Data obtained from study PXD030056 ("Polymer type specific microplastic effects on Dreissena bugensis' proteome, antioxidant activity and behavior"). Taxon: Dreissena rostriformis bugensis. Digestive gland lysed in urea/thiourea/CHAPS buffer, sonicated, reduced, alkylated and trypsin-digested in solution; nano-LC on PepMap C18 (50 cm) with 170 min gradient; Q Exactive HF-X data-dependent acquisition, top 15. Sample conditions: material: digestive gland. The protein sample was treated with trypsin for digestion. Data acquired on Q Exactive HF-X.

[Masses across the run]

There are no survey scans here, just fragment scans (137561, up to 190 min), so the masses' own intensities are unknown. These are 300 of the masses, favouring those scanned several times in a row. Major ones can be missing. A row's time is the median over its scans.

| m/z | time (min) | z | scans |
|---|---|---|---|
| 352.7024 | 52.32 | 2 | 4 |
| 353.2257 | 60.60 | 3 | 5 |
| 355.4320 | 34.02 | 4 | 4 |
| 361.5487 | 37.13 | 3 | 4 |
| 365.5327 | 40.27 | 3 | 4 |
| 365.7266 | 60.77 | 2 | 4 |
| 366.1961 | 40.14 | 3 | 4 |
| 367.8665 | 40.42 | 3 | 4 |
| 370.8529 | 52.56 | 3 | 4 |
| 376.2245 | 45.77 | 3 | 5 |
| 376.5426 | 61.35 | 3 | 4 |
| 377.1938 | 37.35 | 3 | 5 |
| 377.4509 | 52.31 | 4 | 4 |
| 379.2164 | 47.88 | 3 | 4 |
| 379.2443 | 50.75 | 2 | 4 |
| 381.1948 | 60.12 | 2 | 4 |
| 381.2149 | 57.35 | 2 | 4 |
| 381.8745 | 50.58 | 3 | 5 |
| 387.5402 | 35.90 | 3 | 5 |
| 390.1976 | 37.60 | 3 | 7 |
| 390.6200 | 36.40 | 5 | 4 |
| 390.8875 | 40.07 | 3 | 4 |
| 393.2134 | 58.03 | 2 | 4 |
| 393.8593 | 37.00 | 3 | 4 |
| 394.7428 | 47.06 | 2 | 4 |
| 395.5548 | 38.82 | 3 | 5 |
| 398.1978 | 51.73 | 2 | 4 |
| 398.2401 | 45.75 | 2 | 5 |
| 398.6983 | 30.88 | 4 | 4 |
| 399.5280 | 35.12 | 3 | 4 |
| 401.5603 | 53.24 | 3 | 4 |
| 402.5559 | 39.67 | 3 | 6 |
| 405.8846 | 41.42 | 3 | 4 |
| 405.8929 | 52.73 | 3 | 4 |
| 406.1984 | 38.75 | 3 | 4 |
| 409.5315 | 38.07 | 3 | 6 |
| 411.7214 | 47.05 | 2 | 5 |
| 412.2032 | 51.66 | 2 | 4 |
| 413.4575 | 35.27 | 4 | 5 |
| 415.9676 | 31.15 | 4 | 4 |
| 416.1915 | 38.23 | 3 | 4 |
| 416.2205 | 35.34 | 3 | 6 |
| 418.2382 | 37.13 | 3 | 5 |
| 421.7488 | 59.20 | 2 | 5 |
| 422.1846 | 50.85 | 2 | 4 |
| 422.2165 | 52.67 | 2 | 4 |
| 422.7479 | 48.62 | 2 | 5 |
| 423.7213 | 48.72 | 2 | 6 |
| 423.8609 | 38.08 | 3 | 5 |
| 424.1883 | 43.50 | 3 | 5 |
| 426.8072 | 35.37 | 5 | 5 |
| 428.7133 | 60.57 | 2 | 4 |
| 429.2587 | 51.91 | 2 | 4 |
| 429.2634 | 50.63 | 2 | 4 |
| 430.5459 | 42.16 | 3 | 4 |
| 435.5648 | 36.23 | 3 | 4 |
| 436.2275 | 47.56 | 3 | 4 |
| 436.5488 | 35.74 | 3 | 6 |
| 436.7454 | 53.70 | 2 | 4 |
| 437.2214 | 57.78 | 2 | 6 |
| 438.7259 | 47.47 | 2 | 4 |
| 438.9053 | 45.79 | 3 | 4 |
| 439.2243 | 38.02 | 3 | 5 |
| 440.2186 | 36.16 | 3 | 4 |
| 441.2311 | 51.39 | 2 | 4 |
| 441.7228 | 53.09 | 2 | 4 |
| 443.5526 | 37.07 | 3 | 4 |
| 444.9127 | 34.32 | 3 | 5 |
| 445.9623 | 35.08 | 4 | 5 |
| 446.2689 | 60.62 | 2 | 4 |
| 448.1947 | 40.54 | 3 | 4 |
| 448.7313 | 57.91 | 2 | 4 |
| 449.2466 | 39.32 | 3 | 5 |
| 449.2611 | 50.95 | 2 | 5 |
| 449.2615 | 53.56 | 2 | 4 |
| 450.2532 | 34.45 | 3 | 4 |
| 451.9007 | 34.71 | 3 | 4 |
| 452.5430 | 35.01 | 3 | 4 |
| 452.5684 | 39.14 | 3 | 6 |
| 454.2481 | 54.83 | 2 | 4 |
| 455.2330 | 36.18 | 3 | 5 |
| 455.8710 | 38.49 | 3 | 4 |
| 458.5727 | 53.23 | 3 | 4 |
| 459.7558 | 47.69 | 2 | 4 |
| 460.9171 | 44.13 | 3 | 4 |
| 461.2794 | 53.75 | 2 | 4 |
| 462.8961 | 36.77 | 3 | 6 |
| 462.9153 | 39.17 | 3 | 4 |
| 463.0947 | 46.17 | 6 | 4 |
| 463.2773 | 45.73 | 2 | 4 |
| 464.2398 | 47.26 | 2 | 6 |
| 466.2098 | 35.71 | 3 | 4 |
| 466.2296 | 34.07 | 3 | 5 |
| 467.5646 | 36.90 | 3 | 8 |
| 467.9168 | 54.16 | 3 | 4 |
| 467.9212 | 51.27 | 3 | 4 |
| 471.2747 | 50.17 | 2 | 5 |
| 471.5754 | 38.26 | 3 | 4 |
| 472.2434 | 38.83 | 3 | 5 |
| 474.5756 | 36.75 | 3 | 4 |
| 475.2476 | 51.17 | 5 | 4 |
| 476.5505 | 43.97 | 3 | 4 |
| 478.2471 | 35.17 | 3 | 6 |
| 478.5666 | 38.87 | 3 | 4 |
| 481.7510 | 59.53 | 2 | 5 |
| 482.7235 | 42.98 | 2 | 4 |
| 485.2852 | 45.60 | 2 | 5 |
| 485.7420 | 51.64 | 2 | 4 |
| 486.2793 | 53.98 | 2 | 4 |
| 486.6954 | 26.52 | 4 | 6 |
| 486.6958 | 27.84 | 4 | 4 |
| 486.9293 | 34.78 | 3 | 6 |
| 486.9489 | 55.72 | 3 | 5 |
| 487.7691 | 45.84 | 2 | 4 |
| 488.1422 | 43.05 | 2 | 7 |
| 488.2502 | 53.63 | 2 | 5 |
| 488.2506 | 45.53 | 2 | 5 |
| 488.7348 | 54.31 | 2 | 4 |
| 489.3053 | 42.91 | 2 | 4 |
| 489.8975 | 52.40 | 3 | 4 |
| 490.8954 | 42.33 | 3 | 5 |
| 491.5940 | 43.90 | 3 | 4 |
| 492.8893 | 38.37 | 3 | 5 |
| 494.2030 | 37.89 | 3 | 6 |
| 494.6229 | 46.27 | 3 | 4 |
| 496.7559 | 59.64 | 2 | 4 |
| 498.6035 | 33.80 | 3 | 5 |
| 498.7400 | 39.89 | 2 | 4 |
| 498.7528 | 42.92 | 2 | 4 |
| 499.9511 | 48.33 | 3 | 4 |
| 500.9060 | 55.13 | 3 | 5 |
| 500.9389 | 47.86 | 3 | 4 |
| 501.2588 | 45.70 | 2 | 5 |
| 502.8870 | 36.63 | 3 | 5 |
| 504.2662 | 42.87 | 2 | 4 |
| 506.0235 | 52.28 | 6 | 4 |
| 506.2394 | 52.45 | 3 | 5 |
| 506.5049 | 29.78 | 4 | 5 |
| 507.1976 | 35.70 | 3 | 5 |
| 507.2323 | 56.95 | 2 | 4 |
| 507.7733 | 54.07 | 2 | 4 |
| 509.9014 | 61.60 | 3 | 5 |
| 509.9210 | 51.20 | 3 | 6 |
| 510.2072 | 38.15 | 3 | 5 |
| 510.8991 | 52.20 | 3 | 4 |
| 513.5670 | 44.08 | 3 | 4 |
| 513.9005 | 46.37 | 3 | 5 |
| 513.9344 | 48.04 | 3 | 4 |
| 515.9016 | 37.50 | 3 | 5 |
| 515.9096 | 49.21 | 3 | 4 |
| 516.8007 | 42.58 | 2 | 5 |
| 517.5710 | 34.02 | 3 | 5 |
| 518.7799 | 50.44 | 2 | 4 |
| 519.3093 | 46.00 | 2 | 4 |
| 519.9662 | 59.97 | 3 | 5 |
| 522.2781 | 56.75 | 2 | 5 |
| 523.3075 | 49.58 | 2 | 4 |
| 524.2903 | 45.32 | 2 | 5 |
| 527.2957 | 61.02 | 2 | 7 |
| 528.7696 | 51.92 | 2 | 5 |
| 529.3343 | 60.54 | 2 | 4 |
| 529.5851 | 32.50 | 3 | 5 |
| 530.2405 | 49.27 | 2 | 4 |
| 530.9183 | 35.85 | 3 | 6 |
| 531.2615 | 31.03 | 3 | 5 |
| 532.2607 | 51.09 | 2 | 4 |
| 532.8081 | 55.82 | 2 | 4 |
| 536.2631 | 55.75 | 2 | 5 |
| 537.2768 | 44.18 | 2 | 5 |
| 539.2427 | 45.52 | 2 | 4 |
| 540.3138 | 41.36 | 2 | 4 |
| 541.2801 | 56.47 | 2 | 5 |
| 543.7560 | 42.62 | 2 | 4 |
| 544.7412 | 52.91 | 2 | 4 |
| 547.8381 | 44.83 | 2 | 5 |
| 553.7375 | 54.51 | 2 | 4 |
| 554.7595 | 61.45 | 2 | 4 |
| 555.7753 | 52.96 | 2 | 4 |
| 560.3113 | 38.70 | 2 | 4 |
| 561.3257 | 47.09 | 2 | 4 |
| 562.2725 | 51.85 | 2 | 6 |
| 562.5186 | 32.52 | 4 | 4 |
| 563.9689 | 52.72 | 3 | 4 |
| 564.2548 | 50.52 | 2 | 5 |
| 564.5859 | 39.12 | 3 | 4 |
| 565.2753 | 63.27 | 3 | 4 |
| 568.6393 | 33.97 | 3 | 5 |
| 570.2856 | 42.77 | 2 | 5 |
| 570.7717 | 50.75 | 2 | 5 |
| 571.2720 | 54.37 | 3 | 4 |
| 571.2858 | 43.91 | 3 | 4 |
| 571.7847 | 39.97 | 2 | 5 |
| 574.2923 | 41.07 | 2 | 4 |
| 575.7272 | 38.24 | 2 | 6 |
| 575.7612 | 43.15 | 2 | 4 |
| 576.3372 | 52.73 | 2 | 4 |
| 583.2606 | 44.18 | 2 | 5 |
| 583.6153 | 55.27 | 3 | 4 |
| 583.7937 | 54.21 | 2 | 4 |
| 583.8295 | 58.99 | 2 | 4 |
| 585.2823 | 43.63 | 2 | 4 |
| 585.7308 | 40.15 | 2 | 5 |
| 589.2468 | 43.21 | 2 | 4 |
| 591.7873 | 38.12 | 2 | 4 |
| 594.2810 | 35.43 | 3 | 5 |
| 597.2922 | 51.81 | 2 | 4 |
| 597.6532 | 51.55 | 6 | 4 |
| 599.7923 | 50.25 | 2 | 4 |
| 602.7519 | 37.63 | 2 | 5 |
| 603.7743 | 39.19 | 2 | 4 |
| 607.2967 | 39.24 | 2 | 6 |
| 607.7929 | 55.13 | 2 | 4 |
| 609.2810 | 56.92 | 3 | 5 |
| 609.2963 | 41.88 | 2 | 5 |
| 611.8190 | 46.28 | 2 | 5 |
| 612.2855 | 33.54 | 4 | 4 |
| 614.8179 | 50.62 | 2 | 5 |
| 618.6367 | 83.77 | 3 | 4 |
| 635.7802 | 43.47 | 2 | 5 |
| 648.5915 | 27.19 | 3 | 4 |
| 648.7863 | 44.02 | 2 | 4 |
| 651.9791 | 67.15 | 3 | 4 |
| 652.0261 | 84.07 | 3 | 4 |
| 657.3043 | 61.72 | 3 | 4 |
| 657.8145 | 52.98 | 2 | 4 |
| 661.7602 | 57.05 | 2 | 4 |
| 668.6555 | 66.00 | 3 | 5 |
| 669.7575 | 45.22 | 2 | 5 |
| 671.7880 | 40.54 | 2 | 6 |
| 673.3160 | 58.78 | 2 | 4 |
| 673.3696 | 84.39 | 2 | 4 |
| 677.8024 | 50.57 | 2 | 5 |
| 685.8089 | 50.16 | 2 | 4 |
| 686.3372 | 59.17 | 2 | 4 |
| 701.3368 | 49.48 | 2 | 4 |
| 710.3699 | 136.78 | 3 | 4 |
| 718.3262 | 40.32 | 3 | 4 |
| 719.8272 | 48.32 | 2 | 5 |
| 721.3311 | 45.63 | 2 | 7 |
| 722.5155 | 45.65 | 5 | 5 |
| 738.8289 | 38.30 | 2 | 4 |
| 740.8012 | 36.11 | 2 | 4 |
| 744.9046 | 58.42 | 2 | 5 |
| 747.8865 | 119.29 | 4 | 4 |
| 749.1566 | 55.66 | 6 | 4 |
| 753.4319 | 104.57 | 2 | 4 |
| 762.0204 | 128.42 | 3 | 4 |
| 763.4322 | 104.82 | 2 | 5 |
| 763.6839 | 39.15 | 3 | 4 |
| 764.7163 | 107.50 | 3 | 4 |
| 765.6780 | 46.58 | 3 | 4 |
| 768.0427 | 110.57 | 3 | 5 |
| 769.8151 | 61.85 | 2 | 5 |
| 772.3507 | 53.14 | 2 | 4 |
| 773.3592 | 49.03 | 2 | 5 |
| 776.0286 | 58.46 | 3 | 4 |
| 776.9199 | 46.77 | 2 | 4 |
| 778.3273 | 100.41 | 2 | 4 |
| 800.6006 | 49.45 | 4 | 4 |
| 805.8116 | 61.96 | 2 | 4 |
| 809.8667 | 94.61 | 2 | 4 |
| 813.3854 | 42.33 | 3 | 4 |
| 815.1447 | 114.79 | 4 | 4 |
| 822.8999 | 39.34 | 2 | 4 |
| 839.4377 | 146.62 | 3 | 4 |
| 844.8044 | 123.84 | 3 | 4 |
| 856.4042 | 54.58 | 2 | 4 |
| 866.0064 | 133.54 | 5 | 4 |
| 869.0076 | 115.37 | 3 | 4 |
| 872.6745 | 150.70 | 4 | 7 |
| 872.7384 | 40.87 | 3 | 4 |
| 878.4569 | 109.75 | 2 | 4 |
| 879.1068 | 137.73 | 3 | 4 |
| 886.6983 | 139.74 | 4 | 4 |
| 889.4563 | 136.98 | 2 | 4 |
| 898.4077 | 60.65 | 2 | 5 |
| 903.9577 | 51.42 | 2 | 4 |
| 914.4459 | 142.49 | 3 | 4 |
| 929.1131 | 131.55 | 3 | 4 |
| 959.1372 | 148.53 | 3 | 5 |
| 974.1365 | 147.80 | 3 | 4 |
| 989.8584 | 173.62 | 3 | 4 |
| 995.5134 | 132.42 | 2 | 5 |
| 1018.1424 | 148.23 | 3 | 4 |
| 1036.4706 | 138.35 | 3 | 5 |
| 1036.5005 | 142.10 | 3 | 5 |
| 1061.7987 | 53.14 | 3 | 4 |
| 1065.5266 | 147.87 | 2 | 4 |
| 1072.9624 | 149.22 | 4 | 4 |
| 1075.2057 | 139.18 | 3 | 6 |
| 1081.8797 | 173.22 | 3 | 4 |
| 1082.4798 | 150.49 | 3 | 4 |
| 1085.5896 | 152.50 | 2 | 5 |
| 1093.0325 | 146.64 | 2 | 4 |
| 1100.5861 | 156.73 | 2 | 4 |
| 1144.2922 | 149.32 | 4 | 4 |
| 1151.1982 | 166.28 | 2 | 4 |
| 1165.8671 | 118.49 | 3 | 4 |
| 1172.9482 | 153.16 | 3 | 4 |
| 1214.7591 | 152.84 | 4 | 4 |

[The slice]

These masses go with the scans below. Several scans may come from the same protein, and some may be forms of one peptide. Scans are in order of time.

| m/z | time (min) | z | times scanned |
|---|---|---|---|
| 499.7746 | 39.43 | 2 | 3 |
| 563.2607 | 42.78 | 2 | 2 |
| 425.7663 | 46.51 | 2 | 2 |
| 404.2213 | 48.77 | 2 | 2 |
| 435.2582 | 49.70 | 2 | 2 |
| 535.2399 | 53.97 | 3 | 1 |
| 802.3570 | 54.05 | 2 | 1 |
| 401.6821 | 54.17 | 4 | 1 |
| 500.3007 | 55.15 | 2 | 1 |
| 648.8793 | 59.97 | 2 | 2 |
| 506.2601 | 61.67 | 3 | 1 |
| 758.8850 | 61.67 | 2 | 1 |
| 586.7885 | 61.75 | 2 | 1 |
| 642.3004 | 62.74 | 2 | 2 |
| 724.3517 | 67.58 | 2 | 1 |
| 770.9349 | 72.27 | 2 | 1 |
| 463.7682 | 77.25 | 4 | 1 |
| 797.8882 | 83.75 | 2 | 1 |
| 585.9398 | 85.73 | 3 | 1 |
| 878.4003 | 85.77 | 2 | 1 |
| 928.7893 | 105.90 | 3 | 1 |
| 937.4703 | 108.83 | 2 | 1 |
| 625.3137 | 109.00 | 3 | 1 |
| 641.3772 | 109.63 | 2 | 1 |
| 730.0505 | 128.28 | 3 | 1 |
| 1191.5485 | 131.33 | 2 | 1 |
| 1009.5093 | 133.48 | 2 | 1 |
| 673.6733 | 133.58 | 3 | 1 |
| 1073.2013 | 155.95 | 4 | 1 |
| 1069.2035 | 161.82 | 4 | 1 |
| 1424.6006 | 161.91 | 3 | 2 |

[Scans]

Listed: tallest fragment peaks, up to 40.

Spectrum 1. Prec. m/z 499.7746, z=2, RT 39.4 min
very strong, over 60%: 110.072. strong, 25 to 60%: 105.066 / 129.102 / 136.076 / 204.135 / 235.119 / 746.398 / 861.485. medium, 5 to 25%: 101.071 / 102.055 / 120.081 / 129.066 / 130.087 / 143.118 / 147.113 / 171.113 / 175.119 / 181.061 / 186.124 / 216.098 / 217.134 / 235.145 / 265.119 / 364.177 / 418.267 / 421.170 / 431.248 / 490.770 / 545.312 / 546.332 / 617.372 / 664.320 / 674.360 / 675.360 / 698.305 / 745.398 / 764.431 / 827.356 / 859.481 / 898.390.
Ranking:
#1 HPFAQTLGK: 0.99
Protein: NADH-ubiquinone oxidoreductase 75 kDa subunit, mitochondrial (DPMN_161257, A0A9D4IPI0, Dreissena polymorpha)
Ion assignments: 101.071 is immonium Q, 110.072 is immonium H, 120.081 is immonium F, 129.102 is y1-18, 130.087 is y1-17, 143.118 is int(LG-28), 147.113 is y1, 171.113 is int(LG), 186.124 is y2-18, 204.135 is y2, 235.119 is b2, 364.177 is b3-18, 418.267 is y4, 431.248 is y8^2+, 490.770 is precursor-18^2+, 546.332 is y5, 664.320 is b6-18, 764.431 is y7, 861.485 is y8

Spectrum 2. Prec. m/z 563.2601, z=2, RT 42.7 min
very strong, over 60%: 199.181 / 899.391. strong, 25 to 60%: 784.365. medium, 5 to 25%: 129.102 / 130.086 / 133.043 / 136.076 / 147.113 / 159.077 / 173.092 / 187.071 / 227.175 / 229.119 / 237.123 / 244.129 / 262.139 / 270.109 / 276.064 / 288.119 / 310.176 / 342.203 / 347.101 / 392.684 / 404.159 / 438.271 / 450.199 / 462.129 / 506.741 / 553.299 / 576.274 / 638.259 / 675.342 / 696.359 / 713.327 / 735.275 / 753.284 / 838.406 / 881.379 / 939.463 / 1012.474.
Ranking:
#1 DATYVNTEGR: 0.90
Protein: NADH-ubiquinone oxidoreductase 75 kDa subunit, mitochondrial (DPMN_161257, A0A9D4IPI0, Dreissena polymorpha)
Ion assignments: 136.076 is immonium Y, 159.077 is a2, 187.071 is b2, 270.109 is b3-18, 288.119 is b3, 576.274 is y5, 675.342 is y6, 838.406 is y7
Probably co-isolated: LLDAC(cam)DKYK, 2+, precursor 563.28. Ions: 147.113 is y1, 227.175 is b2, 310.176 is y2, 342.203 is b3, 438.271 is y3, 553.299 is y4, 713.327 is y5, 784.365 is y6, 899.391 is y7, 1012.474 is y8

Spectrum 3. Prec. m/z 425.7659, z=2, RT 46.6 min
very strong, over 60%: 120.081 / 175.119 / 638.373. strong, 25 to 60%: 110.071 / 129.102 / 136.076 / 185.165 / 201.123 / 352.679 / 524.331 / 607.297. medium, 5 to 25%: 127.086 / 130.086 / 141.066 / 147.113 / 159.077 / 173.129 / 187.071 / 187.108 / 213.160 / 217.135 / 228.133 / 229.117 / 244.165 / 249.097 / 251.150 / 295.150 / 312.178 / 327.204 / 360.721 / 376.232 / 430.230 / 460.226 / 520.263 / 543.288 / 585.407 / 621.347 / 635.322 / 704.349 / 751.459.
Ranking:
#1 VLNVLHR: 0.80
#2 another sequence or form: 0.20
Protein: NADH-ubiquinone oxidoreductase 75 kDa subunit, mitochondrial (DPMN_161257, A0A9D4IPI0, Dreissena polymorpha), if the peptide is right
Ion assignments: 110.071 is immonium H, 175.119 is y1, 185.165 is a2, 213.160 is b2, 295.150 is y2-17, 312.178 is y2, 327.204 is b3, 376.232 is y6^2+, 524.331 is y4, 621.347 is y5-17, 638.373 is y5, 751.459 is y6

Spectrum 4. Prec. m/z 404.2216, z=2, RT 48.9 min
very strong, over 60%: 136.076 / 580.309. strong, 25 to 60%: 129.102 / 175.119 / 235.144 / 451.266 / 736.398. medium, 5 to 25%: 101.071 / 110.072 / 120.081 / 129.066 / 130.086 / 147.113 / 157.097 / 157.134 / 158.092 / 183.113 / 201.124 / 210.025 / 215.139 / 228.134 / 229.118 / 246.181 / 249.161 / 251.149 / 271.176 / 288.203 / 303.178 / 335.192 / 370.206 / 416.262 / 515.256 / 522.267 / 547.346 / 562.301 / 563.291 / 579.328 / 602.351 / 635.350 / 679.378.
Ranking:
#1 AGVEYIR: 0.99
Protein: NADH-ubiquinone oxidoreductase 75 kDa subunit, mitochondrial (DPMN_161257, A0A9D4IPI0, Dreissena polymorpha)
Ion assignments: 101.071 is a2, 129.066 is b2, 129.102 is int(GV-28), 136.076 is immonium Y, 157.097 is int(GV), 158.092 is y1-17, 175.119 is y1, 201.124 is int(VE-28), 228.134 is b3, 229.118 is int(VE), 271.176 is y2-17, 288.203 is y2, 451.266 is y3, 562.301 is y4-18, 580.309 is y4, 679.378 is y5, 736.398 is y6

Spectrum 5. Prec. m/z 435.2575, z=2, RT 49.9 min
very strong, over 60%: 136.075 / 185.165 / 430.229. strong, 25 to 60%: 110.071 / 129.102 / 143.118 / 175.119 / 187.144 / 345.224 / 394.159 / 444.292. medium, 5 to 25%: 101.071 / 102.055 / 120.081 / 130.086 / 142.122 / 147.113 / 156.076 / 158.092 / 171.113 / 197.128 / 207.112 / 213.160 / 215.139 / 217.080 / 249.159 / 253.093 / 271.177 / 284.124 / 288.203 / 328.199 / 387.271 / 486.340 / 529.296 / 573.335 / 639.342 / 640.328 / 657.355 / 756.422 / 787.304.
Ranking:
#1 LVQVPGEK: 0.99
Protein: NADH-ubiquinone oxidoreductase 75 kDa subunit, mitochondrial (DPMN_161257, A0A9D4IPI0, Dreissena polymorpha)
Ion assignments: 101.071 is immonium Q, 102.055 is immonium E, 129.102 is y1-18, 130.086 is y1-17, 147.113 is y1, 185.165 is a2, 213.160 is b2, 284.124 is int(PGE), 430.229 is y4, 529.296 is y5, 639.342 is y6-18, 640.328 is y6-17, 657.355 is y6, 756.422 is y7

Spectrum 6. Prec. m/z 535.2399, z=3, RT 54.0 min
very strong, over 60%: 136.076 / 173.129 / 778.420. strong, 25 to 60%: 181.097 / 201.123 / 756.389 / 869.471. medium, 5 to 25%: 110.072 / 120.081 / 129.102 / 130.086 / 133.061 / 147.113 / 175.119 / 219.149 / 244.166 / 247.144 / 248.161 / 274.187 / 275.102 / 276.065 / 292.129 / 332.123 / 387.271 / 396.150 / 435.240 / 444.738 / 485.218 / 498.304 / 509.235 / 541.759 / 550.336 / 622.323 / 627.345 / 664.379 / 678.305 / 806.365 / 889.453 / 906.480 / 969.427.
Ranking:
#1 DC(cam)FVIYQGHHGDR: 0.99
Protein: NADH-ubiquinone oxidoreductase 75 kDa subunit, mitochondrial (DPMN_161257, A0A9D4IPI0, Dreissena polymorpha)
Ion assignments: 110.072 is immonium H, 120.081 is immonium F, 136.076 is immonium Y, 175.119 is y1, 276.065 is b2, 485.218 is y8^2+, 541.759 is y9^2+, 678.305 is y6, 806.365 is y7, 969.427 is y8
Probably co-isolated: SLLEEHITK, 2+, precursor 535.30. Ions: 147.113 is y1, 201.123 is b2, 248.161 is y2, 498.304 is y4, 627.345 is y5, 756.389 is y6, 869.471 is y7

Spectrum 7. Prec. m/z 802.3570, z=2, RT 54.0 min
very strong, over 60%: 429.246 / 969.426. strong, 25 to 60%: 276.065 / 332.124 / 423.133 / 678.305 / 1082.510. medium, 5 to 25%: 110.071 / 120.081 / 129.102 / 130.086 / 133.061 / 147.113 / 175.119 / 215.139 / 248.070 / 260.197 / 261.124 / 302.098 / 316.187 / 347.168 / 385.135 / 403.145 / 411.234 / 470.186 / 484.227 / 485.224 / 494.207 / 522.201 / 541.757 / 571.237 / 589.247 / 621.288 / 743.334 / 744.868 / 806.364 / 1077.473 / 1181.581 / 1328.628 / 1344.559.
Same neutral mass as scan 6, at another charge and at about the same time. Shared peaks include that scan's b2, y1, y6, y7, y8 and y9^2+.
Ranking:
#1 DC(cam)FVIYQGHHGDR: 0.99
Protein: NADH-ubiquinone oxidoreductase 75 kDa subunit, mitochondrial (DPMN_161257, A0A9D4IPI0, Dreissena polymorpha)
Ion assignments: 110.071 is immonium H, 120.081 is immonium F, 175.119 is y1, 248.070 is a2, 276.065 is b2, 347.168 is y3, 423.133 is b3, 484.227 is y4, 494.207 is a4, 522.201 is b4, 541.757 is y9^2+, 621.288 is y5, 678.305 is y6, 806.364 is y7, 969.426 is y8, 1082.510 is y9, 1181.581 is y10

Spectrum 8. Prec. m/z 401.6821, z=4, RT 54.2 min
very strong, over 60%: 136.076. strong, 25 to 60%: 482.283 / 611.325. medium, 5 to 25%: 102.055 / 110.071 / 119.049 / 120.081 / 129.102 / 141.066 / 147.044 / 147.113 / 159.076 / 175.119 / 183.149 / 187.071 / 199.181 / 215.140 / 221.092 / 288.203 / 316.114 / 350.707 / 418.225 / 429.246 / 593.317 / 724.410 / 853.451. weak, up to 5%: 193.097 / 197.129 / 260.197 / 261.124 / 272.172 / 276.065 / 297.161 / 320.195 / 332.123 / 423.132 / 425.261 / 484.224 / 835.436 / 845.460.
The same neutral mass as scan 7, in a different charge state and at about the same time. Recurring here: that scan's b2, b3, y1 and y4.
Ranking:
#1 DC(cam)FVIYQGHHGDR: 0.90
Protein: NADH-ubiquinone oxidoreductase 75 kDa subunit, mitochondrial (DPMN_161257, A0A9D4IPI0, Dreissena polymorpha)
Ion assignments: 110.071 is immonium H, 120.081 is immonium F, 136.076 is immonium Y, 175.119 is y1, 276.065 is b2, 423.132 is b3, 484.224 is y4

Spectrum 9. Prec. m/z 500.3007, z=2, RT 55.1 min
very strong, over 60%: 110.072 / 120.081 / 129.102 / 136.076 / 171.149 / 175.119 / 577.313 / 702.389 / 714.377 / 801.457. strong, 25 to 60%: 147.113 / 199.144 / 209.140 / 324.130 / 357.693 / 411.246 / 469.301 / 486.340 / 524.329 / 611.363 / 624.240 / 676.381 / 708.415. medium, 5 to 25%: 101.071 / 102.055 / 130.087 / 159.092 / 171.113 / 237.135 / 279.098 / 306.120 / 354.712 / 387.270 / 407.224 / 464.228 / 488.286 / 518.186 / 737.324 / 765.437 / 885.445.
Ranking:
#1 VVVGSAALQR: 0.65
#2 another sequence or form: 0.35
Protein: NADH-ubiquinone oxidoreductase 75 kDa subunit, mitochondrial (DPMN_161257, A0A9D4IPI0, Dreissena polymorpha), if the peptide is right
Ion assignments: 101.071 is immonium Q, 171.149 is a2, 175.119 is y1, 199.144 is b2, 702.389 is y7, 801.457 is y8

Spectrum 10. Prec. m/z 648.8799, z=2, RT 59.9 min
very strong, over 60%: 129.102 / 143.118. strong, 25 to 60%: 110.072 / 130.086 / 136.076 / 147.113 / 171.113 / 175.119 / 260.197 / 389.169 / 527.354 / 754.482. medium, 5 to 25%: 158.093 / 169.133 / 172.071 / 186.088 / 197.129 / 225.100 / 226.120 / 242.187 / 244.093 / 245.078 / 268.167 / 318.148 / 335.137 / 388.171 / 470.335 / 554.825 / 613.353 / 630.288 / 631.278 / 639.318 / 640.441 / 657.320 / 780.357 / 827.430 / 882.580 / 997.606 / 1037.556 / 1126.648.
Ranking:
#1 AVEDKNIGPLIK: 0.99
Protein: NADH-ubiquinone oxidoreductase 75 kDa subunit, mitochondrial (DPMN_161257, A0A9D4IPI0, Dreissena polymorpha)
Ion assignments: 129.102 is y1-18, 130.086 is y1-17, 143.118 is a2, 147.113 is y1, 171.113 is b2, 242.187 is y2-18, 245.078 is int(ED), 260.197 is y2, 268.167 is int(IGP), 470.335 is y4, 527.354 is y5, 554.825 is y10-18^2+, 639.318 is b6-18, 640.441 is y6, 657.320 is b6, 754.482 is y7, 827.430 is b8, 882.580 is y8, 997.606 is y9, 1037.556 is b10, 1126.648 is y10

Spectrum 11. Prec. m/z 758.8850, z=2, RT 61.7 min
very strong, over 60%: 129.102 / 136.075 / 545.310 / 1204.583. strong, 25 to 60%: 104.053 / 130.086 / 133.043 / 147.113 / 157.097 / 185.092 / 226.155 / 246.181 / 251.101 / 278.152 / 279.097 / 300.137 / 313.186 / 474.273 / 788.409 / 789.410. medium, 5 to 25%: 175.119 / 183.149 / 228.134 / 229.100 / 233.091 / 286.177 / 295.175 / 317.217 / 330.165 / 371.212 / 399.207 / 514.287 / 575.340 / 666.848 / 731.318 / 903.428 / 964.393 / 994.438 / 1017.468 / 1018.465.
Ranking:
#1 SPKPIASC(cam)AMPVMK: 0.90
Protein: NADH-ubiquinone oxidoreductase 75 kDa subunit, mitochondrial (DPMN_161257, A0A9D4IPI0, Dreissena polymorpha)
Ion assignments: 104.053 is immonium M, 129.102 is y1-18, 130.086 is y1-17, 133.043 is immonium C(cam), 147.113 is y1, 157.097 is a2, 185.092 is b2, 278.152 is y2, 295.175 is b3-18, 300.137 is int(AMP), 313.186 is b3, 399.207 is int(AMPV), 474.273 is y4, 666.848 is y12^2+, 1204.583 is y11

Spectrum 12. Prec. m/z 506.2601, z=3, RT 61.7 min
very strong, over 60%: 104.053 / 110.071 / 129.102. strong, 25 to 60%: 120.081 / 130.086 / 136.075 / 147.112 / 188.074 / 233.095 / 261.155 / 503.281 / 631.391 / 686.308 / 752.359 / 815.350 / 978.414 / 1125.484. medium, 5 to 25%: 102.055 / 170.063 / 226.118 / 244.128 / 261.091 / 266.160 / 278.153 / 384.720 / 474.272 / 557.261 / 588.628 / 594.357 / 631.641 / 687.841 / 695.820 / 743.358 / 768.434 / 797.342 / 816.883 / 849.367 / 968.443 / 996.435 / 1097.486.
The same neutral mass as scan 11, at another charge and at about the same time. The peaks in common include that scan's y1, y2 and y4.
Ranking:
#1 SPKPIASC(cam)AMPVMK: 0.90
Protein: NADH-ubiquinone oxidoreductase 75 kDa subunit, mitochondrial (DPMN_161257, A0A9D4IPI0, Dreissena polymorpha)
Ion assignments: 104.053 is immonium M, 129.102 is y1-18, 130.086 is y1-17, 147.112 is y1, 278.153 is y2, 474.272 is y4, 594.357 is b6

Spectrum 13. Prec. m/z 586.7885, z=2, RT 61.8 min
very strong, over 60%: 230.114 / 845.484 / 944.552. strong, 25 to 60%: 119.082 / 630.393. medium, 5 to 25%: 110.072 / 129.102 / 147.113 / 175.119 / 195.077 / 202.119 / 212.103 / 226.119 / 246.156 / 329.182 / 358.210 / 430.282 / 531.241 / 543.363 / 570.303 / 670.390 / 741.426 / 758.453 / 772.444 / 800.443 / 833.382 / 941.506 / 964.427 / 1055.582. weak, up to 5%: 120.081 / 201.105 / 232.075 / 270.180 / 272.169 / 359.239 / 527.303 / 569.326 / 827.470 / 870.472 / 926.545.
Ranking:
#1 AC(cam)AEAGVEIPR: 0.90
Protein: NADH-ubiquinone oxidoreductase 75 kDa subunit, mitochondrial (DPMN_161257, A0A9D4IPI0, Dreissena polymorpha)
Ion assignments: 175.119 is y1, 232.075 is b2, 272.169 is y2, 670.390 is y6, 741.426 is y7, 870.472 is y8, 941.506 is y9

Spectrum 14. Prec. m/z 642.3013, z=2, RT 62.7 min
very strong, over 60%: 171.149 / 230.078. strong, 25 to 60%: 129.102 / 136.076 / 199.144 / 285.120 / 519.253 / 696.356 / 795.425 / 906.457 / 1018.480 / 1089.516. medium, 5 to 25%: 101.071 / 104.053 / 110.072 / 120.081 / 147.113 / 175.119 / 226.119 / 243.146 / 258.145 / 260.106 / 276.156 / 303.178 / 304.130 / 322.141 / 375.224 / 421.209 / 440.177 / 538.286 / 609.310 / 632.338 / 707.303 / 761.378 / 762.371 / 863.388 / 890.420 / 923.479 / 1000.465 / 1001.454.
Ranking:
#1 GGDMQVGTYVEK: 0.99
Protein: NADH-ubiquinone oxidoreductase 75 kDa subunit, mitochondrial (DPMN_161257, A0A9D4IPI0, Dreissena polymorpha)
Ion assignments: 101.071 is immonium Q, 104.053 is immonium M, 129.102 is y1-18, 136.076 is immonium Y, 147.113 is y1, 230.078 is b3, 258.145 is y2-18, 260.106 is int(MQ), 276.156 is y2, 304.130 is int(GTY-18), 322.141 is int(GTY), 375.224 is y3, 421.209 is int(VGTY), 519.253 is y9-17^2+, 538.286 is y4, 696.356 is y6, 795.425 is y7, 906.457 is y8-17, 923.479 is y8

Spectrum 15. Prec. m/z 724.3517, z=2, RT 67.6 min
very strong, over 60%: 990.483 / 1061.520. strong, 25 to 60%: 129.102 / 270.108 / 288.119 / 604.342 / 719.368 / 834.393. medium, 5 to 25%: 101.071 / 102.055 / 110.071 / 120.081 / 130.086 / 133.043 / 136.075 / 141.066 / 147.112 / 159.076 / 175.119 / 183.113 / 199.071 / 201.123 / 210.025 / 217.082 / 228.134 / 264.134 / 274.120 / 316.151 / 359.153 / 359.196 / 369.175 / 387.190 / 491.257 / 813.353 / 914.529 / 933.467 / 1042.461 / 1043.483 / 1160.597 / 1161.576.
Ranking:
#1 ASEVAGVDDLGTTGR: 0.99
Protein: NADH-ubiquinone oxidoreductase 75 kDa subunit, mitochondrial (DPMN_161257, A0A9D4IPI0, Dreissena polymorpha)
Ion assignments: 102.055 is immonium E, 141.066 is b2-18, 159.076 is b2, 175.119 is y1, 199.071 is int(SE-18), 217.082 is int(SE), 228.134 is int(VAG), 270.108 is b3-18, 288.119 is b3, 316.151 is int(SEV), 369.175 is b4-18, 387.190 is b4, 491.257 is y5, 604.342 is y6, 719.368 is y7, 834.393 is y8, 933.467 is y9, 990.483 is y10, 1061.520 is y11, 1160.597 is y12

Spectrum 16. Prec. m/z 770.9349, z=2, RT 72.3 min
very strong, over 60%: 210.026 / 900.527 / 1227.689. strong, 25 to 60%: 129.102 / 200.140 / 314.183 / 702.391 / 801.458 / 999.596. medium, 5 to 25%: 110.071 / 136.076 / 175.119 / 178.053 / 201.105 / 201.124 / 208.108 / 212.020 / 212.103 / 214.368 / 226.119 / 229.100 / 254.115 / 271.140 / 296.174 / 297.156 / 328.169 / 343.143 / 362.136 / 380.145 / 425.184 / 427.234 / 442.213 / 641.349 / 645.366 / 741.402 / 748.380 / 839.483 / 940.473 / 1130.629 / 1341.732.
Ranking:
#1 AKNPMVVVGSAALQR: 0.99
Protein: NADH-ubiquinone oxidoreductase 75 kDa subunit, mitochondrial (DPMN_161257, A0A9D4IPI0, Dreissena polymorpha)
Ion assignments: 175.119 is y1, 200.140 is b2, 201.105 is int(PM-28), 212.103 is int(NP), 229.100 is int(PM), 296.174 is b3-18, 297.156 is b3-17, 314.183 is b3, 328.169 is int(PMV), 343.143 is int(NPM), 427.234 is int(PMVV), 442.213 is int(NPMV), 641.349 is b6, 645.366 is y6, 702.391 is y7, 801.458 is y8, 839.483 is b8, 900.527 is y9, 999.596 is y10, 1130.629 is y11, 1227.689 is y12, 1341.732 is y13

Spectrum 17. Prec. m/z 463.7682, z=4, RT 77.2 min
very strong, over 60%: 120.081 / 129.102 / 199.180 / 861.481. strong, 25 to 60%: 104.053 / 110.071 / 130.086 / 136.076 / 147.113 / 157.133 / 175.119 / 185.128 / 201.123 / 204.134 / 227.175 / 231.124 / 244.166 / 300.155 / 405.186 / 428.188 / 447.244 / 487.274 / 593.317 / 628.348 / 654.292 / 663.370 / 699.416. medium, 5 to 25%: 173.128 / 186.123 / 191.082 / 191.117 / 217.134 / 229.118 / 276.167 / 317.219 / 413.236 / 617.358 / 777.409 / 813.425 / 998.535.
Ranking:
#1 ILADIAAGKHPFAQTLGK with an M+1 precursor: 0.99
Protein: NADH-ubiquinone oxidoreductase 75 kDa subunit, mitochondrial (DPMN_161257, A0A9D4IPI0, Dreissena polymorpha)
Ion assignments: 110.071 is immonium H, 120.081 is immonium F, 129.102 is y1-18, 130.086 is y1-17, 147.113 is y1, 157.133 is int(LA-28), 185.128 is int(LA), 186.123 is y2-18, 199.180 is a2, 201.123 is y4-17^2+, 204.134 is y2, 227.175 is b2, 229.118 is int(DI), 300.155 is int(LAD), 317.219 is y3, 413.236 is b4, 487.274 is b10-17^2+, 617.358 is y6, 663.370 is y13^2+, 861.481 is y8, 998.535 is y9

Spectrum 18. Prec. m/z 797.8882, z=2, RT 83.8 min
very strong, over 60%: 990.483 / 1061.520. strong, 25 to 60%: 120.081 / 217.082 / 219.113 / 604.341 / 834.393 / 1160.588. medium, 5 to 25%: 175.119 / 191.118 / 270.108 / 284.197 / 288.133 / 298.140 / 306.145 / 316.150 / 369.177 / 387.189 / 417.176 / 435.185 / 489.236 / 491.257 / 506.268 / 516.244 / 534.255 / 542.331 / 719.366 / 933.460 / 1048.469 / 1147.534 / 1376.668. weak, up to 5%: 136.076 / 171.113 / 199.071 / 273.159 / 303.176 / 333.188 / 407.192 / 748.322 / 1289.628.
Compared with scan 15, this peptide measures about 147.07 Da heavier. Recurring here: that scan's y5, y6, y7, y8, y9, y10, y11 and y12. Moved by the same mass: that scan's b2 to 306.145 (b3 here), b3 to 435.185 (b4 here), b4 to 534.255 (b5 here).
Ranking:
#1 FASEVAGVDDLGTTGR: 0.99
Protein: NADH-ubiquinone oxidoreductase 75 kDa subunit, mitochondrial (DPMN_161257, A0A9D4IPI0, Dreissena polymorpha)
Ion assignments: 120.081 is immonium F, 175.119 is y1, 191.118 is a2, 199.071 is int(SE-18), 217.082 is int(SE), 219.113 is b2, 288.133 is b3-18, 298.140 is int(SEV-18), 306.145 is b3, 316.150 is int(SEV), 333.188 is y3, 387.189 is int(ASEV), 407.192 is a4, 417.176 is b4-18, 435.185 is b4, 491.257 is y5, 516.244 is b5-18, 534.255 is b5, 604.341 is y6, 719.366 is y7, 834.393 is y8, 933.460 is y9, 990.483 is y10, 1061.520 is y11, 1160.588 is y12, 1289.628 is y13, 1376.668 is y14
Probably co-isolated: GLLYVGSGVSGGEDGAR, 2+, precursor 797.40. Ions: 171.113 is b2, 284.197 is b3, 303.176 is y3, 748.322 is y8, 1048.469 is y12, 1147.534 is y13

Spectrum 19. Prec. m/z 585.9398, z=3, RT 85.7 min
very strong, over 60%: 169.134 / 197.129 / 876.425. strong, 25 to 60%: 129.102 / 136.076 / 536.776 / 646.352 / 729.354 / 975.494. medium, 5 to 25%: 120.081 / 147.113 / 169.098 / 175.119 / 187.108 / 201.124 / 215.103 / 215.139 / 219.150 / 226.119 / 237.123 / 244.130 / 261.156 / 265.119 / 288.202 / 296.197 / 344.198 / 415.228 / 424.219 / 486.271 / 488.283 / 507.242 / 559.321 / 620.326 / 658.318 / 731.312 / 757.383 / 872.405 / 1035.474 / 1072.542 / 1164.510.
Ranking: no reliable match

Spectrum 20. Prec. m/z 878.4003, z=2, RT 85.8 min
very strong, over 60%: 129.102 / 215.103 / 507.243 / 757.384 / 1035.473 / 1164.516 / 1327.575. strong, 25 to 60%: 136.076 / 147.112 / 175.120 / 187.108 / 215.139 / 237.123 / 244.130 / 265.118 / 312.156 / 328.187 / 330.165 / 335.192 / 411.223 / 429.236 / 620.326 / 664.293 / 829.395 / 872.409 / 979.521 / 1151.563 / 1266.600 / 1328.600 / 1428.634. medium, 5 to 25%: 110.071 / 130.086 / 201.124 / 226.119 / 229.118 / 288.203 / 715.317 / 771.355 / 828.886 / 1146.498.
Ranking: no confident match

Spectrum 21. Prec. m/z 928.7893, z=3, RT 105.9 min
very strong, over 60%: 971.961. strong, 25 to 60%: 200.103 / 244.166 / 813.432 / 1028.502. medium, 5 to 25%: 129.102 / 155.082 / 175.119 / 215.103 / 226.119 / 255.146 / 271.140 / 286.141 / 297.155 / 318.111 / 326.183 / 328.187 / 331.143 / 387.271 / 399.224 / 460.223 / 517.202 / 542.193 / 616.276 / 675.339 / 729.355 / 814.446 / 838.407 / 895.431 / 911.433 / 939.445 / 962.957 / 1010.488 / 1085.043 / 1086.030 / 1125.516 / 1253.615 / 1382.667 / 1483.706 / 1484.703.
Ranking:
#1 GAAMADVILPGAAYTEKDATYVNTEGR: 0.99
Protein: NADH-ubiquinone oxidoreductase 75 kDa subunit, mitochondrial (DPMN_161257, A0A9D4IPI0, Dreissena polymorpha)
Ion assignments: 155.082 is int(PG), 175.119 is y1, 200.103 is b3, 215.103 is int(DV), 226.119 is int(PGA), 286.141 is int(ADV), 297.155 is int(PGAA), 318.111 is int(MAD), 328.187 is int(DVI), 331.143 is b4, 399.224 is int(ADVI), 517.202 is b6, 616.276 is b7, 675.339 is y6, 729.355 is b8, 838.407 is y7, 939.445 is y8, 962.957 is y18-18^2+, 971.961 is y18^2+, 1010.488 is y9, 1028.502 is y19^2+, 1085.043 is y20^2+, 1125.516 is y10, 1253.615 is y11, 1382.667 is y12, 1483.706 is y13, 1484.703 is y13 iso1

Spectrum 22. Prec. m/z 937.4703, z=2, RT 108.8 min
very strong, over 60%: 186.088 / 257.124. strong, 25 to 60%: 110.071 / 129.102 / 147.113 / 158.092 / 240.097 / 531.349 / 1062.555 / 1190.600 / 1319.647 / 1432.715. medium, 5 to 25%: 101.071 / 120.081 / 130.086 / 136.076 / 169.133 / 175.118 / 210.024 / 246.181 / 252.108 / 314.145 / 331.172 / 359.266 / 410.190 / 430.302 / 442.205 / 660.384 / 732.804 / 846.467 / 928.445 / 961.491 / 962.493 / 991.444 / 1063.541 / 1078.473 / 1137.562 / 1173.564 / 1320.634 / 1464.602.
Ranking:
#1 NAAGQLEQTDWETALVK: 0.99
Protein: NADH-ubiquinone oxidoreductase 75 kDa subunit, mitochondrial (DPMN_161257, A0A9D4IPI0, Dreissena polymorpha)
Ion assignments: 101.071 is immonium Q, 129.102 is y1-18, 130.086 is y1-17, 147.113 is y1, 158.092 is a2, 186.088 is b2, 240.097 is b3-17, 246.181 is y2, 257.124 is b3, 314.145 is b4, 359.266 is y3, 430.302 is y4, 442.205 is b5, 531.349 is y5, 660.384 is y6, 846.467 is y7, 928.445 is precursor-18^2+, 961.491 is y8, 962.493 is y8 iso1, 1062.555 is y9, 1173.564 is y10-17, 1190.600 is y10, 1319.647 is y11, 1432.715 is y12

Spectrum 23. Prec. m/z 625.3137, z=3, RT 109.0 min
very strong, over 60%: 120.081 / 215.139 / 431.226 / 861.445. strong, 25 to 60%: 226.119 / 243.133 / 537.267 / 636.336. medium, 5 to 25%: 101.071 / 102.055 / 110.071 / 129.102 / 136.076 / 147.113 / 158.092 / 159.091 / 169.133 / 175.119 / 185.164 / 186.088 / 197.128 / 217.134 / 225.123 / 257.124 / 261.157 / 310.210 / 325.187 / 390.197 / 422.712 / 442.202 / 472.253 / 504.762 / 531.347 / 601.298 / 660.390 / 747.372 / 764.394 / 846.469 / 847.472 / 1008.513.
Same neutral mass as scan 22, at another charge and at about the same time. The peaks in common include that scan's b2, b3, b5, y1, y5, y6 and y7.
Ranking:
#1 NAAGQLEQTDWETALVK: 0.90
Protein: NADH-ubiquinone oxidoreductase 75 kDa subunit, mitochondrial (DPMN_161257, A0A9D4IPI0, Dreissena polymorpha)
Ion assignments: 101.071 is immonium Q, 102.055 is immonium E, 129.102 is y1-18, 147.113 is y1, 158.092 is a2, 159.091 is immonium W, 186.088 is b2, 257.124 is b3, 442.202 is b5, 472.253 is y8-18^2+, 531.347 is y5, 660.390 is y6, 846.469 is y7, 847.472 is y7 iso1
Probably co-isolated: ELFPQVFEGGK, 2+, precursor 625.82. Ions: 243.133 is b2, 261.157 is y3, 390.197 is y4, 537.267 is y5, 636.336 is y6, 764.394 is y7, 861.445 is b7, 1008.513 is y9

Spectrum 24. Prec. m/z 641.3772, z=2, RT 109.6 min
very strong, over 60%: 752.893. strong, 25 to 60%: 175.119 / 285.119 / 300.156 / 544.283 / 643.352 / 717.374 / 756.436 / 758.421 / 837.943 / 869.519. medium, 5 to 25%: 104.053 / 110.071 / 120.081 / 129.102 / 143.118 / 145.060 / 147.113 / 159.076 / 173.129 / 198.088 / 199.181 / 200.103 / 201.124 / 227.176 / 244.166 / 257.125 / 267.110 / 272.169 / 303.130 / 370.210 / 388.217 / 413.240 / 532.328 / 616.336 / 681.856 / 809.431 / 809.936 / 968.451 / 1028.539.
Ranking:
#1 ADLILLVGTNPR: 0.99
Protein: NADH-ubiquinone oxidoreductase 75 kDa subunit, mitochondrial (DPMN_161257, A0A9D4IPI0, Dreissena polymorpha)
Ion assignments: 159.076 is a2, 175.119 is y1, 272.169 is y2, 300.156 is b3, 370.210 is y7-17^2+, 413.240 is b4, 544.283 is y5, 643.352 is y6, 756.436 is y7, 869.519 is y8

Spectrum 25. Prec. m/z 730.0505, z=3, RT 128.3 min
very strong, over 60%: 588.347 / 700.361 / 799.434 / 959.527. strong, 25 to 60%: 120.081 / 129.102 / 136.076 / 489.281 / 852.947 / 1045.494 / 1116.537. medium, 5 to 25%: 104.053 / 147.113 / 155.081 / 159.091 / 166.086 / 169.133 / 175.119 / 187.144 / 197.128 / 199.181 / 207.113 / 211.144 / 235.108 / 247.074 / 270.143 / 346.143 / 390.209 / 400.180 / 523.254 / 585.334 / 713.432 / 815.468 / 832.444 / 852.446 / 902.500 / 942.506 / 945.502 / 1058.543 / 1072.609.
Ranking:
#1 RID(me)SVDVMDALGSNIVVNTR: 0.60
#2 R(me)IDSVDVMDALGSNIVVNTR: 0.25
#3 another sequence or form: 0.15
The doubt is over which residue is modified.
Protein: NADH-ubiquinone oxidoreductase 75 kDa subunit, mitochondrial (DPMN_161257, A0A9D4IPI0, Dreissena polymorpha)
Ion assignments (top candidate): 104.053 is immonium M, 175.119 is y1, 247.074 is int(MD), 346.143 is int(DVM), 390.209 is y3, 489.281 is y4, 523.254 is b9^2+, 585.334 is b5, 588.347 is y5, 700.361 is b6, 799.434 is b7, 815.468 is y7, 902.500 is y8, 942.506 is y9-17, 959.527 is y9, 1045.494 is b9, 1072.609 is y10, 1116.537 is b10

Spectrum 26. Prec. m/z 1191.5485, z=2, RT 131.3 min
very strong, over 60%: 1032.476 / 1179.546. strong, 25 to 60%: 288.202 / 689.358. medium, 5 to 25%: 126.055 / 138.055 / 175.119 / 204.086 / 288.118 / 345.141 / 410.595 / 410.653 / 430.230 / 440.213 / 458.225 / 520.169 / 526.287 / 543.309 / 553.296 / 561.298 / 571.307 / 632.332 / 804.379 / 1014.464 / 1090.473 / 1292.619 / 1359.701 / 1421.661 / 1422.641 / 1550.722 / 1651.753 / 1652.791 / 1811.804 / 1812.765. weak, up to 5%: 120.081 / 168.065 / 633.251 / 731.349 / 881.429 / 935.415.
Ranking:
#1 LGSEALC(cam)TEEIFPMDGAGTDLR: 0.99
Protein: NADH-ubiquinone oxidoreductase 75 kDa subunit, mitochondrial (DPMN_161257, A0A9D4IPI0, Dreissena polymorpha)
Ion assignments: 120.081 is immonium F, 175.119 is y1, 288.118 is int(SEA), 288.202 is y2, 345.141 is int(GSEA), 430.230 is a5, 440.213 is b5-18, 458.225 is b5, 520.169 is int(C(cam)TEE), 543.309 is a6, 553.296 is b6-18, 561.298 is y5, 571.307 is b6, 632.332 is y6, 689.358 is y7, 731.349 is b7, 804.379 is y8, 935.415 is y9, 1014.464 is y10-18, 1032.476 is y10, 1090.473 is b10, 1179.546 is y11, 1292.619 is y12, 1421.661 is y13, 1550.722 is y14, 1651.753 is y15, 1811.804 is y16

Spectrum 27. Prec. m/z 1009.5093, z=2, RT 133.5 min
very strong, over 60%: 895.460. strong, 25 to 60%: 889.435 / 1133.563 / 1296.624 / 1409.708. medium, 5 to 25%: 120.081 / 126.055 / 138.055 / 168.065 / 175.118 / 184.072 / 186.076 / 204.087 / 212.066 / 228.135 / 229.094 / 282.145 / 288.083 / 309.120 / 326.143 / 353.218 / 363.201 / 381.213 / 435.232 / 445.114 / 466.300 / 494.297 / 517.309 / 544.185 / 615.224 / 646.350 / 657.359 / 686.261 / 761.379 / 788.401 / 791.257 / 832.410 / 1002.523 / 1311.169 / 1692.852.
Ranking:
#1 NNPPSVLYMLGADEGALTR: 0.99
Protein: NADH-ubiquinone oxidoreductase 75 kDa subunit, mitochondrial (DPMN_161257, A0A9D4IPI0, Dreissena polymorpha)
Ion assignments: 175.118 is y1, 212.066 is b2-17, 229.094 is b2, 282.145 is int(PPS), 309.120 is b3-17, 326.143 is b3, 381.213 is int(PPSV), 494.297 is int(PPSVL), 517.309 is y5, 646.350 is y6, 657.359 is int(PPSVLY), 761.379 is y7, 832.410 is y8, 889.435 is y9, 895.460 is y17^2+, 1002.523 is y10, 1133.563 is y11, 1296.624 is y12, 1409.708 is y13, 1692.852 is y16

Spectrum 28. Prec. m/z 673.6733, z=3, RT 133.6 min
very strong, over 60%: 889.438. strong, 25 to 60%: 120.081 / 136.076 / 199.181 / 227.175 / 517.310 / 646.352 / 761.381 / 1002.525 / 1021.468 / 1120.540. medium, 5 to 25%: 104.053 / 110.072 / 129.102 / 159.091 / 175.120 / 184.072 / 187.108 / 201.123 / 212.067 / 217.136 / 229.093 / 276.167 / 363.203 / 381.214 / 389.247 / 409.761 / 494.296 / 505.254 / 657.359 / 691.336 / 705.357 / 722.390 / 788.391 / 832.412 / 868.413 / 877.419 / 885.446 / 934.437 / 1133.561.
Ranking:
#1 NNPPSVLYMLGADEGALTR with an M+1 precursor: 0.99
Protein: NADH-ubiquinone oxidoreductase 75 kDa subunit, mitochondrial (DPMN_161257, A0A9D4IPI0, Dreissena polymorpha)
Ion assignments: 104.053 is immonium M, 136.076 is immonium Y, 175.120 is y1, 187.108 is int(SV), 212.067 is b2-17, 229.093 is b2, 276.167 is y2, 381.214 is int(PPSV), 389.247 is y3, 494.296 is int(PPSVL), 517.310 is y5, 646.352 is y6, 657.359 is int(PPSVLY), 705.357 is y13^2+, 722.390 is b7, 761.381 is y7, 832.412 is y8, 868.413 is b8-17, 885.446 is b8, 889.438 is y9, 1002.525 is y10, 1133.561 is y11

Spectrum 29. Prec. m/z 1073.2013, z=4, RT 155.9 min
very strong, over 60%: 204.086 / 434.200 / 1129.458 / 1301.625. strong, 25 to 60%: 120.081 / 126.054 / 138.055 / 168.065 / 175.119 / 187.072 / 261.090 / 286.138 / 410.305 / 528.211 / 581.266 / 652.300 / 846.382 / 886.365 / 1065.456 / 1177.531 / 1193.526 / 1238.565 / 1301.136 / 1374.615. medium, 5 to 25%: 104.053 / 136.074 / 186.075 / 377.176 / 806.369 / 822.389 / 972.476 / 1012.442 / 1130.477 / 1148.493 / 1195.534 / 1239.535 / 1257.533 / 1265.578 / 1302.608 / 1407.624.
Ranking:
#1 EGVMEFLLMNHPLDC(cam)PIC(cam)DQGGEC(cam)DLQDQSM(ox)AFGSDR with an M+2 precursor: 0.70
#2 EGVMEFLLMN(deam)HPLDC(cam)PIC(cam)DQGGEC(cam)DLQDQSM(ox)AFGSDR with an M+1 precursor: 0.15
#3 another sequence or form: 0.15
Either deamidation, or the instrument picked a heavier isotope.
Protein: NADH-ubiquinone oxidoreductase 75 kDa subunit, mitochondrial (DPMN_161257, A0A9D4IPI0, Dreissena polymorpha)
Ion assignments (top candidate): 104.053 is immonium M, 120.081 is immonium F, 175.119 is y1, 187.072 is b2, 261.090 is int(ME), 286.138 is b3, 377.176 is y3, 434.200 is y4, 528.211 is b5-18, 581.266 is y5, 652.300 is y6, 806.369 is b7, 886.365 is y8, 1065.456 is y10-64, 1129.458 is y10, 1257.533 is y11, 1301.625 is b11

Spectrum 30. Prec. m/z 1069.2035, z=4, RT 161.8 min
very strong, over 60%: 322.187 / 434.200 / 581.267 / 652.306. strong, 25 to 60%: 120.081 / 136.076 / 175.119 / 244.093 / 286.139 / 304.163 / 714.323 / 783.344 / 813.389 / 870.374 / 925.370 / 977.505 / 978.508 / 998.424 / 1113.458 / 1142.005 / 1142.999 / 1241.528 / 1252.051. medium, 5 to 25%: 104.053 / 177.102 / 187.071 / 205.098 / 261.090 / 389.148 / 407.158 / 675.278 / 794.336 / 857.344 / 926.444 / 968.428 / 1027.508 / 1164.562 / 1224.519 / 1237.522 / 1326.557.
Ranking:
#1 EGVMEFLLMNHPLDC(cam)PIC(cam)DQGGEC(cam)DLQDQSMAFGSDR with an M+2 precursor: 0.80
#2 EGVMEFLLMN(deam)HPLDC(cam)PIC(cam)DQGGEC(cam)DLQDQSMAFGSDR with an M+1 precursor: 0.05
#3 another sequence or form: 0.15
Either deamidation, or the instrument picked a heavier isotope.
Protein: NADH-ubiquinone oxidoreductase 75 kDa subunit, mitochondrial (DPMN_161257, A0A9D4IPI0, Dreissena polymorpha)
Ion assignments (top candidate): 104.053 is immonium M, 120.081 is immonium F, 175.119 is y1, 177.102 is int(FG-28), 187.071 is b2, 205.098 is int(FG), 244.093 is int(DQ), 261.090 is int(ME), 286.139 is b3, 389.148 is int(LDC(cam)), 407.158 is int(FGSD), 434.200 is y4, 581.267 is y5, 652.306 is y6, 675.278 is b6-18, 783.344 is y7, 870.374 is y8, 998.424 is y9, 1113.458 is y10, 1241.528 is y11

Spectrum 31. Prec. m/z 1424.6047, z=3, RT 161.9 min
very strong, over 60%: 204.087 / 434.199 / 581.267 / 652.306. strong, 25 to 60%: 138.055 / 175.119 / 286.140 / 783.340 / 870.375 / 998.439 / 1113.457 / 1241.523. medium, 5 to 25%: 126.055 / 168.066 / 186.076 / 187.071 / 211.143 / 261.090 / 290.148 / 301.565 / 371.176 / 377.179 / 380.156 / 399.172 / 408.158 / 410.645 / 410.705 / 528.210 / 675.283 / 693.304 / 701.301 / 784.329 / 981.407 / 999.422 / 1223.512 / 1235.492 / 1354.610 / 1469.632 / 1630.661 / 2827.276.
Ranking:
#1 EGVMEFLLMNHPLDC(cam)PIC(cam)DQGGEC(cam)DLQDQSMAFGSDR: 0.90
Protein: NADH-ubiquinone oxidoreductase 75 kDa subunit, mitochondrial (DPMN_161257, A0A9D4IPI0, Dreissena polymorpha)
Ion assignments: 175.119 is y1, 187.071 is b2, 211.143 is int(PL), 261.090 is int(ME), 286.140 is b3, 290.148 is y2, 371.176 is int(C(cam)PI), 377.179 is y3, 399.172 is b4-18, 408.158 is int(MEF), 434.199 is y4, 528.210 is b5-18, 581.267 is y5, 652.306 is y6, 675.283 is b6-18, 783.340 is y7, 870.375 is y8, 981.407 is y9-17, 998.439 is y9, 1113.457 is y10, 1223.512 is y11-18, 1241.523 is y11, 1354.610 is y12, 1469.632 is y13

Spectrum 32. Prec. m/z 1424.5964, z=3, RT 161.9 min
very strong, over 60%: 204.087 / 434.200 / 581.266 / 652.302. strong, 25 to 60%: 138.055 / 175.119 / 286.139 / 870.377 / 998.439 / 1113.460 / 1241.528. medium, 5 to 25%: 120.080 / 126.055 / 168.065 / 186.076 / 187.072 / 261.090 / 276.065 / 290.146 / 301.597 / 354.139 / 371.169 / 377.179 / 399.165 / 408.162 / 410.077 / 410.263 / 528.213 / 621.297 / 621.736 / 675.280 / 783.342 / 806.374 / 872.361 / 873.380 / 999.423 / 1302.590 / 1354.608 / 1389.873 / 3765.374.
Same precursor as scan 31 and at about the same time. Recurring here: scan 31's y5, y6, y7, y8, y9, y10, y11 and y12.
Ranking:
#1 EGVMEFLLMNHPLDC(cam)PIC(cam)DQGGEC(cam)DLQDQSMAFGSDR: 0.90
Protein: NADH-ubiquinone oxidoreductase 75 kDa subunit, mitochondrial (DPMN_161257, A0A9D4IPI0, Dreissena polymorpha)
Ion assignments: 120.080 is immonium F, 175.119 is y1, 187.072 is b2, 261.090 is int(ME), 276.065 is int(DC(cam)), 286.139 is b3, 290.146 is y2, 377.179 is y3, 399.165 is b4-18, 408.162 is int(MEF), 434.200 is y4, 528.213 is b5-18, 581.266 is y5, 652.302 is y6, 675.280 is b6-18, 783.342 is y7, 806.374 is b7, 870.377 is y8, 998.439 is y9, 1113.460 is y10, 1241.528 is y11, 1354.608 is y12

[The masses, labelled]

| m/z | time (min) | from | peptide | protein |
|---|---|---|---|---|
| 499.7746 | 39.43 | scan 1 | HPFAQTLGK | NADH-ubiquinone oxidoreductase 75 kDa subunit, mitochondrial (A0A9D4IPI0) |
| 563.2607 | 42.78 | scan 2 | DATYVNTEGR | NADH-ubiquinone oxidoreductase 75 kDa subunit, mitochondrial (A0A9D4IPI0) |
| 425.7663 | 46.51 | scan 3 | VLNVLHR (uncertain) | NADH-ubiquinone oxidoreductase 75 kDa subunit, mitochondrial (A0A9D4IPI0), if the peptide is right |
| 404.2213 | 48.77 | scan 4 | AGVEYIR | NADH-ubiquinone oxidoreductase 75 kDa subunit, mitochondrial (A0A9D4IPI0) |
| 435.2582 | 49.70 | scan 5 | LVQVPGEK | NADH-ubiquinone oxidoreductase 75 kDa subunit, mitochondrial (A0A9D4IPI0) |
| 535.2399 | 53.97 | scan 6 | DC(cam)FVIYQGHHGDR | NADH-ubiquinone oxidoreductase 75 kDa subunit, mitochondrial (A0A9D4IPI0) |
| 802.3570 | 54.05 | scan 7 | DC(cam)FVIYQGHHGDR | NADH-ubiquinone oxidoreductase 75 kDa subunit, mitochondrial (A0A9D4IPI0) |
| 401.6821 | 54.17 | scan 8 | DC(cam)FVIYQGHHGDR | NADH-ubiquinone oxidoreductase 75 kDa subunit, mitochondrial (A0A9D4IPI0) |
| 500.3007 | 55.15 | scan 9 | VVVGSAALQR (uncertain) | NADH-ubiquinone oxidoreductase 75 kDa subunit, mitochondrial (A0A9D4IPI0), if the peptide is right |
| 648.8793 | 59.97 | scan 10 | AVEDKNIGPLIK | NADH-ubiquinone oxidoreductase 75 kDa subunit, mitochondrial (A0A9D4IPI0) |
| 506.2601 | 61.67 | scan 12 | SPKPIASC(cam)AMPVMK | NADH-ubiquinone oxidoreductase 75 kDa subunit, mitochondrial (A0A9D4IPI0) |
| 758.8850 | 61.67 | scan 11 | SPKPIASC(cam)AMPVMK | NADH-ubiquinone oxidoreductase 75 kDa subunit, mitochondrial (A0A9D4IPI0) |
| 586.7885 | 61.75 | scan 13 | AC(cam)AEAGVEIPR | NADH-ubiquinone oxidoreductase 75 kDa subunit, mitochondrial (A0A9D4IPI0) |
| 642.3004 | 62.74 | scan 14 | GGDMQVGTYVEK | NADH-ubiquinone oxidoreductase 75 kDa subunit, mitochondrial (A0A9D4IPI0) |
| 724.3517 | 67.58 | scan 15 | ASEVAGVDDLGTTGR | NADH-ubiquinone oxidoreductase 75 kDa subunit, mitochondrial (A0A9D4IPI0) |
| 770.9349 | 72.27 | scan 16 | AKNPMVVVGSAALQR | NADH-ubiquinone oxidoreductase 75 kDa subunit, mitochondrial (A0A9D4IPI0) |
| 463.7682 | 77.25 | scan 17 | ILADIAAGKHPFAQTLGK with an M+1 precursor | NADH-ubiquinone oxidoreductase 75 kDa subunit, mitochondrial (A0A9D4IPI0) |
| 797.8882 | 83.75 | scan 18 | FASEVAGVDDLGTTGR | NADH-ubiquinone oxidoreductase 75 kDa subunit, mitochondrial (A0A9D4IPI0) |
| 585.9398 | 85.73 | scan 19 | unassigned | - |
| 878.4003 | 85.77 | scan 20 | unassigned | - |
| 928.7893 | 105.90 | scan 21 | GAAMADVILPGAAYTEKDATYVNTEGR | NADH-ubiquinone oxidoreductase 75 kDa subunit, mitochondrial (A0A9D4IPI0) |
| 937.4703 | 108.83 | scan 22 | NAAGQLEQTDWETALVK | NADH-ubiquinone oxidoreductase 75 kDa subunit, mitochondrial (A0A9D4IPI0) |
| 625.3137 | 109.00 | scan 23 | NAAGQLEQTDWETALVK | NADH-ubiquinone oxidoreductase 75 kDa subunit, mitochondrial (A0A9D4IPI0) |
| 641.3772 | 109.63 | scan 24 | ADLILLVGTNPR | NADH-ubiquinone oxidoreductase 75 kDa subunit, mitochondrial (A0A9D4IPI0) |
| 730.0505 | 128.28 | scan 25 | RID(me)SVDVMDALGSNIVVNTR (site uncertain) | NADH-ubiquinone oxidoreductase 75 kDa subunit, mitochondrial (A0A9D4IPI0) |
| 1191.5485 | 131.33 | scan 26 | LGSEALC(cam)TEEIFPMDGAGTDLR | NADH-ubiquinone oxidoreductase 75 kDa subunit, mitochondrial (A0A9D4IPI0) |
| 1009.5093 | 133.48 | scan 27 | NNPPSVLYMLGADEGALTR | NADH-ubiquinone oxidoreductase 75 kDa subunit, mitochondrial (A0A9D4IPI0) |
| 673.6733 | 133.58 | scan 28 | NNPPSVLYMLGADEGALTR with an M+1 precursor | NADH-ubiquinone oxidoreductase 75 kDa subunit, mitochondrial (A0A9D4IPI0) |
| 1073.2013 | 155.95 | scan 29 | EGVMEFLLMNHPLDC(cam)PIC(cam)DQGGEC(cam)DLQDQSM(ox)AFGSDR with an M+2 precursor (uncertain) | NADH-ubiquinone oxidoreductase 75 kDa subunit, mitochondrial (A0A9D4IPI0) |
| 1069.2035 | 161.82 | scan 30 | EGVMEFLLMNHPLDC(cam)PIC(cam)DQGGEC(cam)DLQDQSMAFGSDR with an M+2 precursor (uncertain) | NADH-ubiquinone oxidoreductase 75 kDa subunit, mitochondrial (A0A9D4IPI0) |
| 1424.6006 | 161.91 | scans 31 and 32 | EGVMEFLLMNHPLDC(cam)PIC(cam)DQGGEC(cam)DLQDQSMAFGSDR | NADH-ubiquinone oxidoreductase 75 kDa subunit, mitochondrial (A0A9D4IPI0) |

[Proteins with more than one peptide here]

- Scans 1, 2, 4, 5, 6, 7, 8, 10, 11, 12, 13, 14, 15, 16, 17, 18, 21, 22, 23, 24, 25, 26, 27, 28, 29, 30, 31 and 32: 20 peptides of NADH-ubiquinone oxidoreductase 75 kDa subunit, mitochondrial (DPMN_161257, A0A9D4IPI0, Dreissena polymorpha). These scans cover residues 52-62, 85-98, 114-150, 163-174, 189-216, 251-270, 313-329, 334-341, 365-386, 401-412, 455-487, 536-561 and 567-606 of its 722 residues. Scans 3 and 9 may belong here too.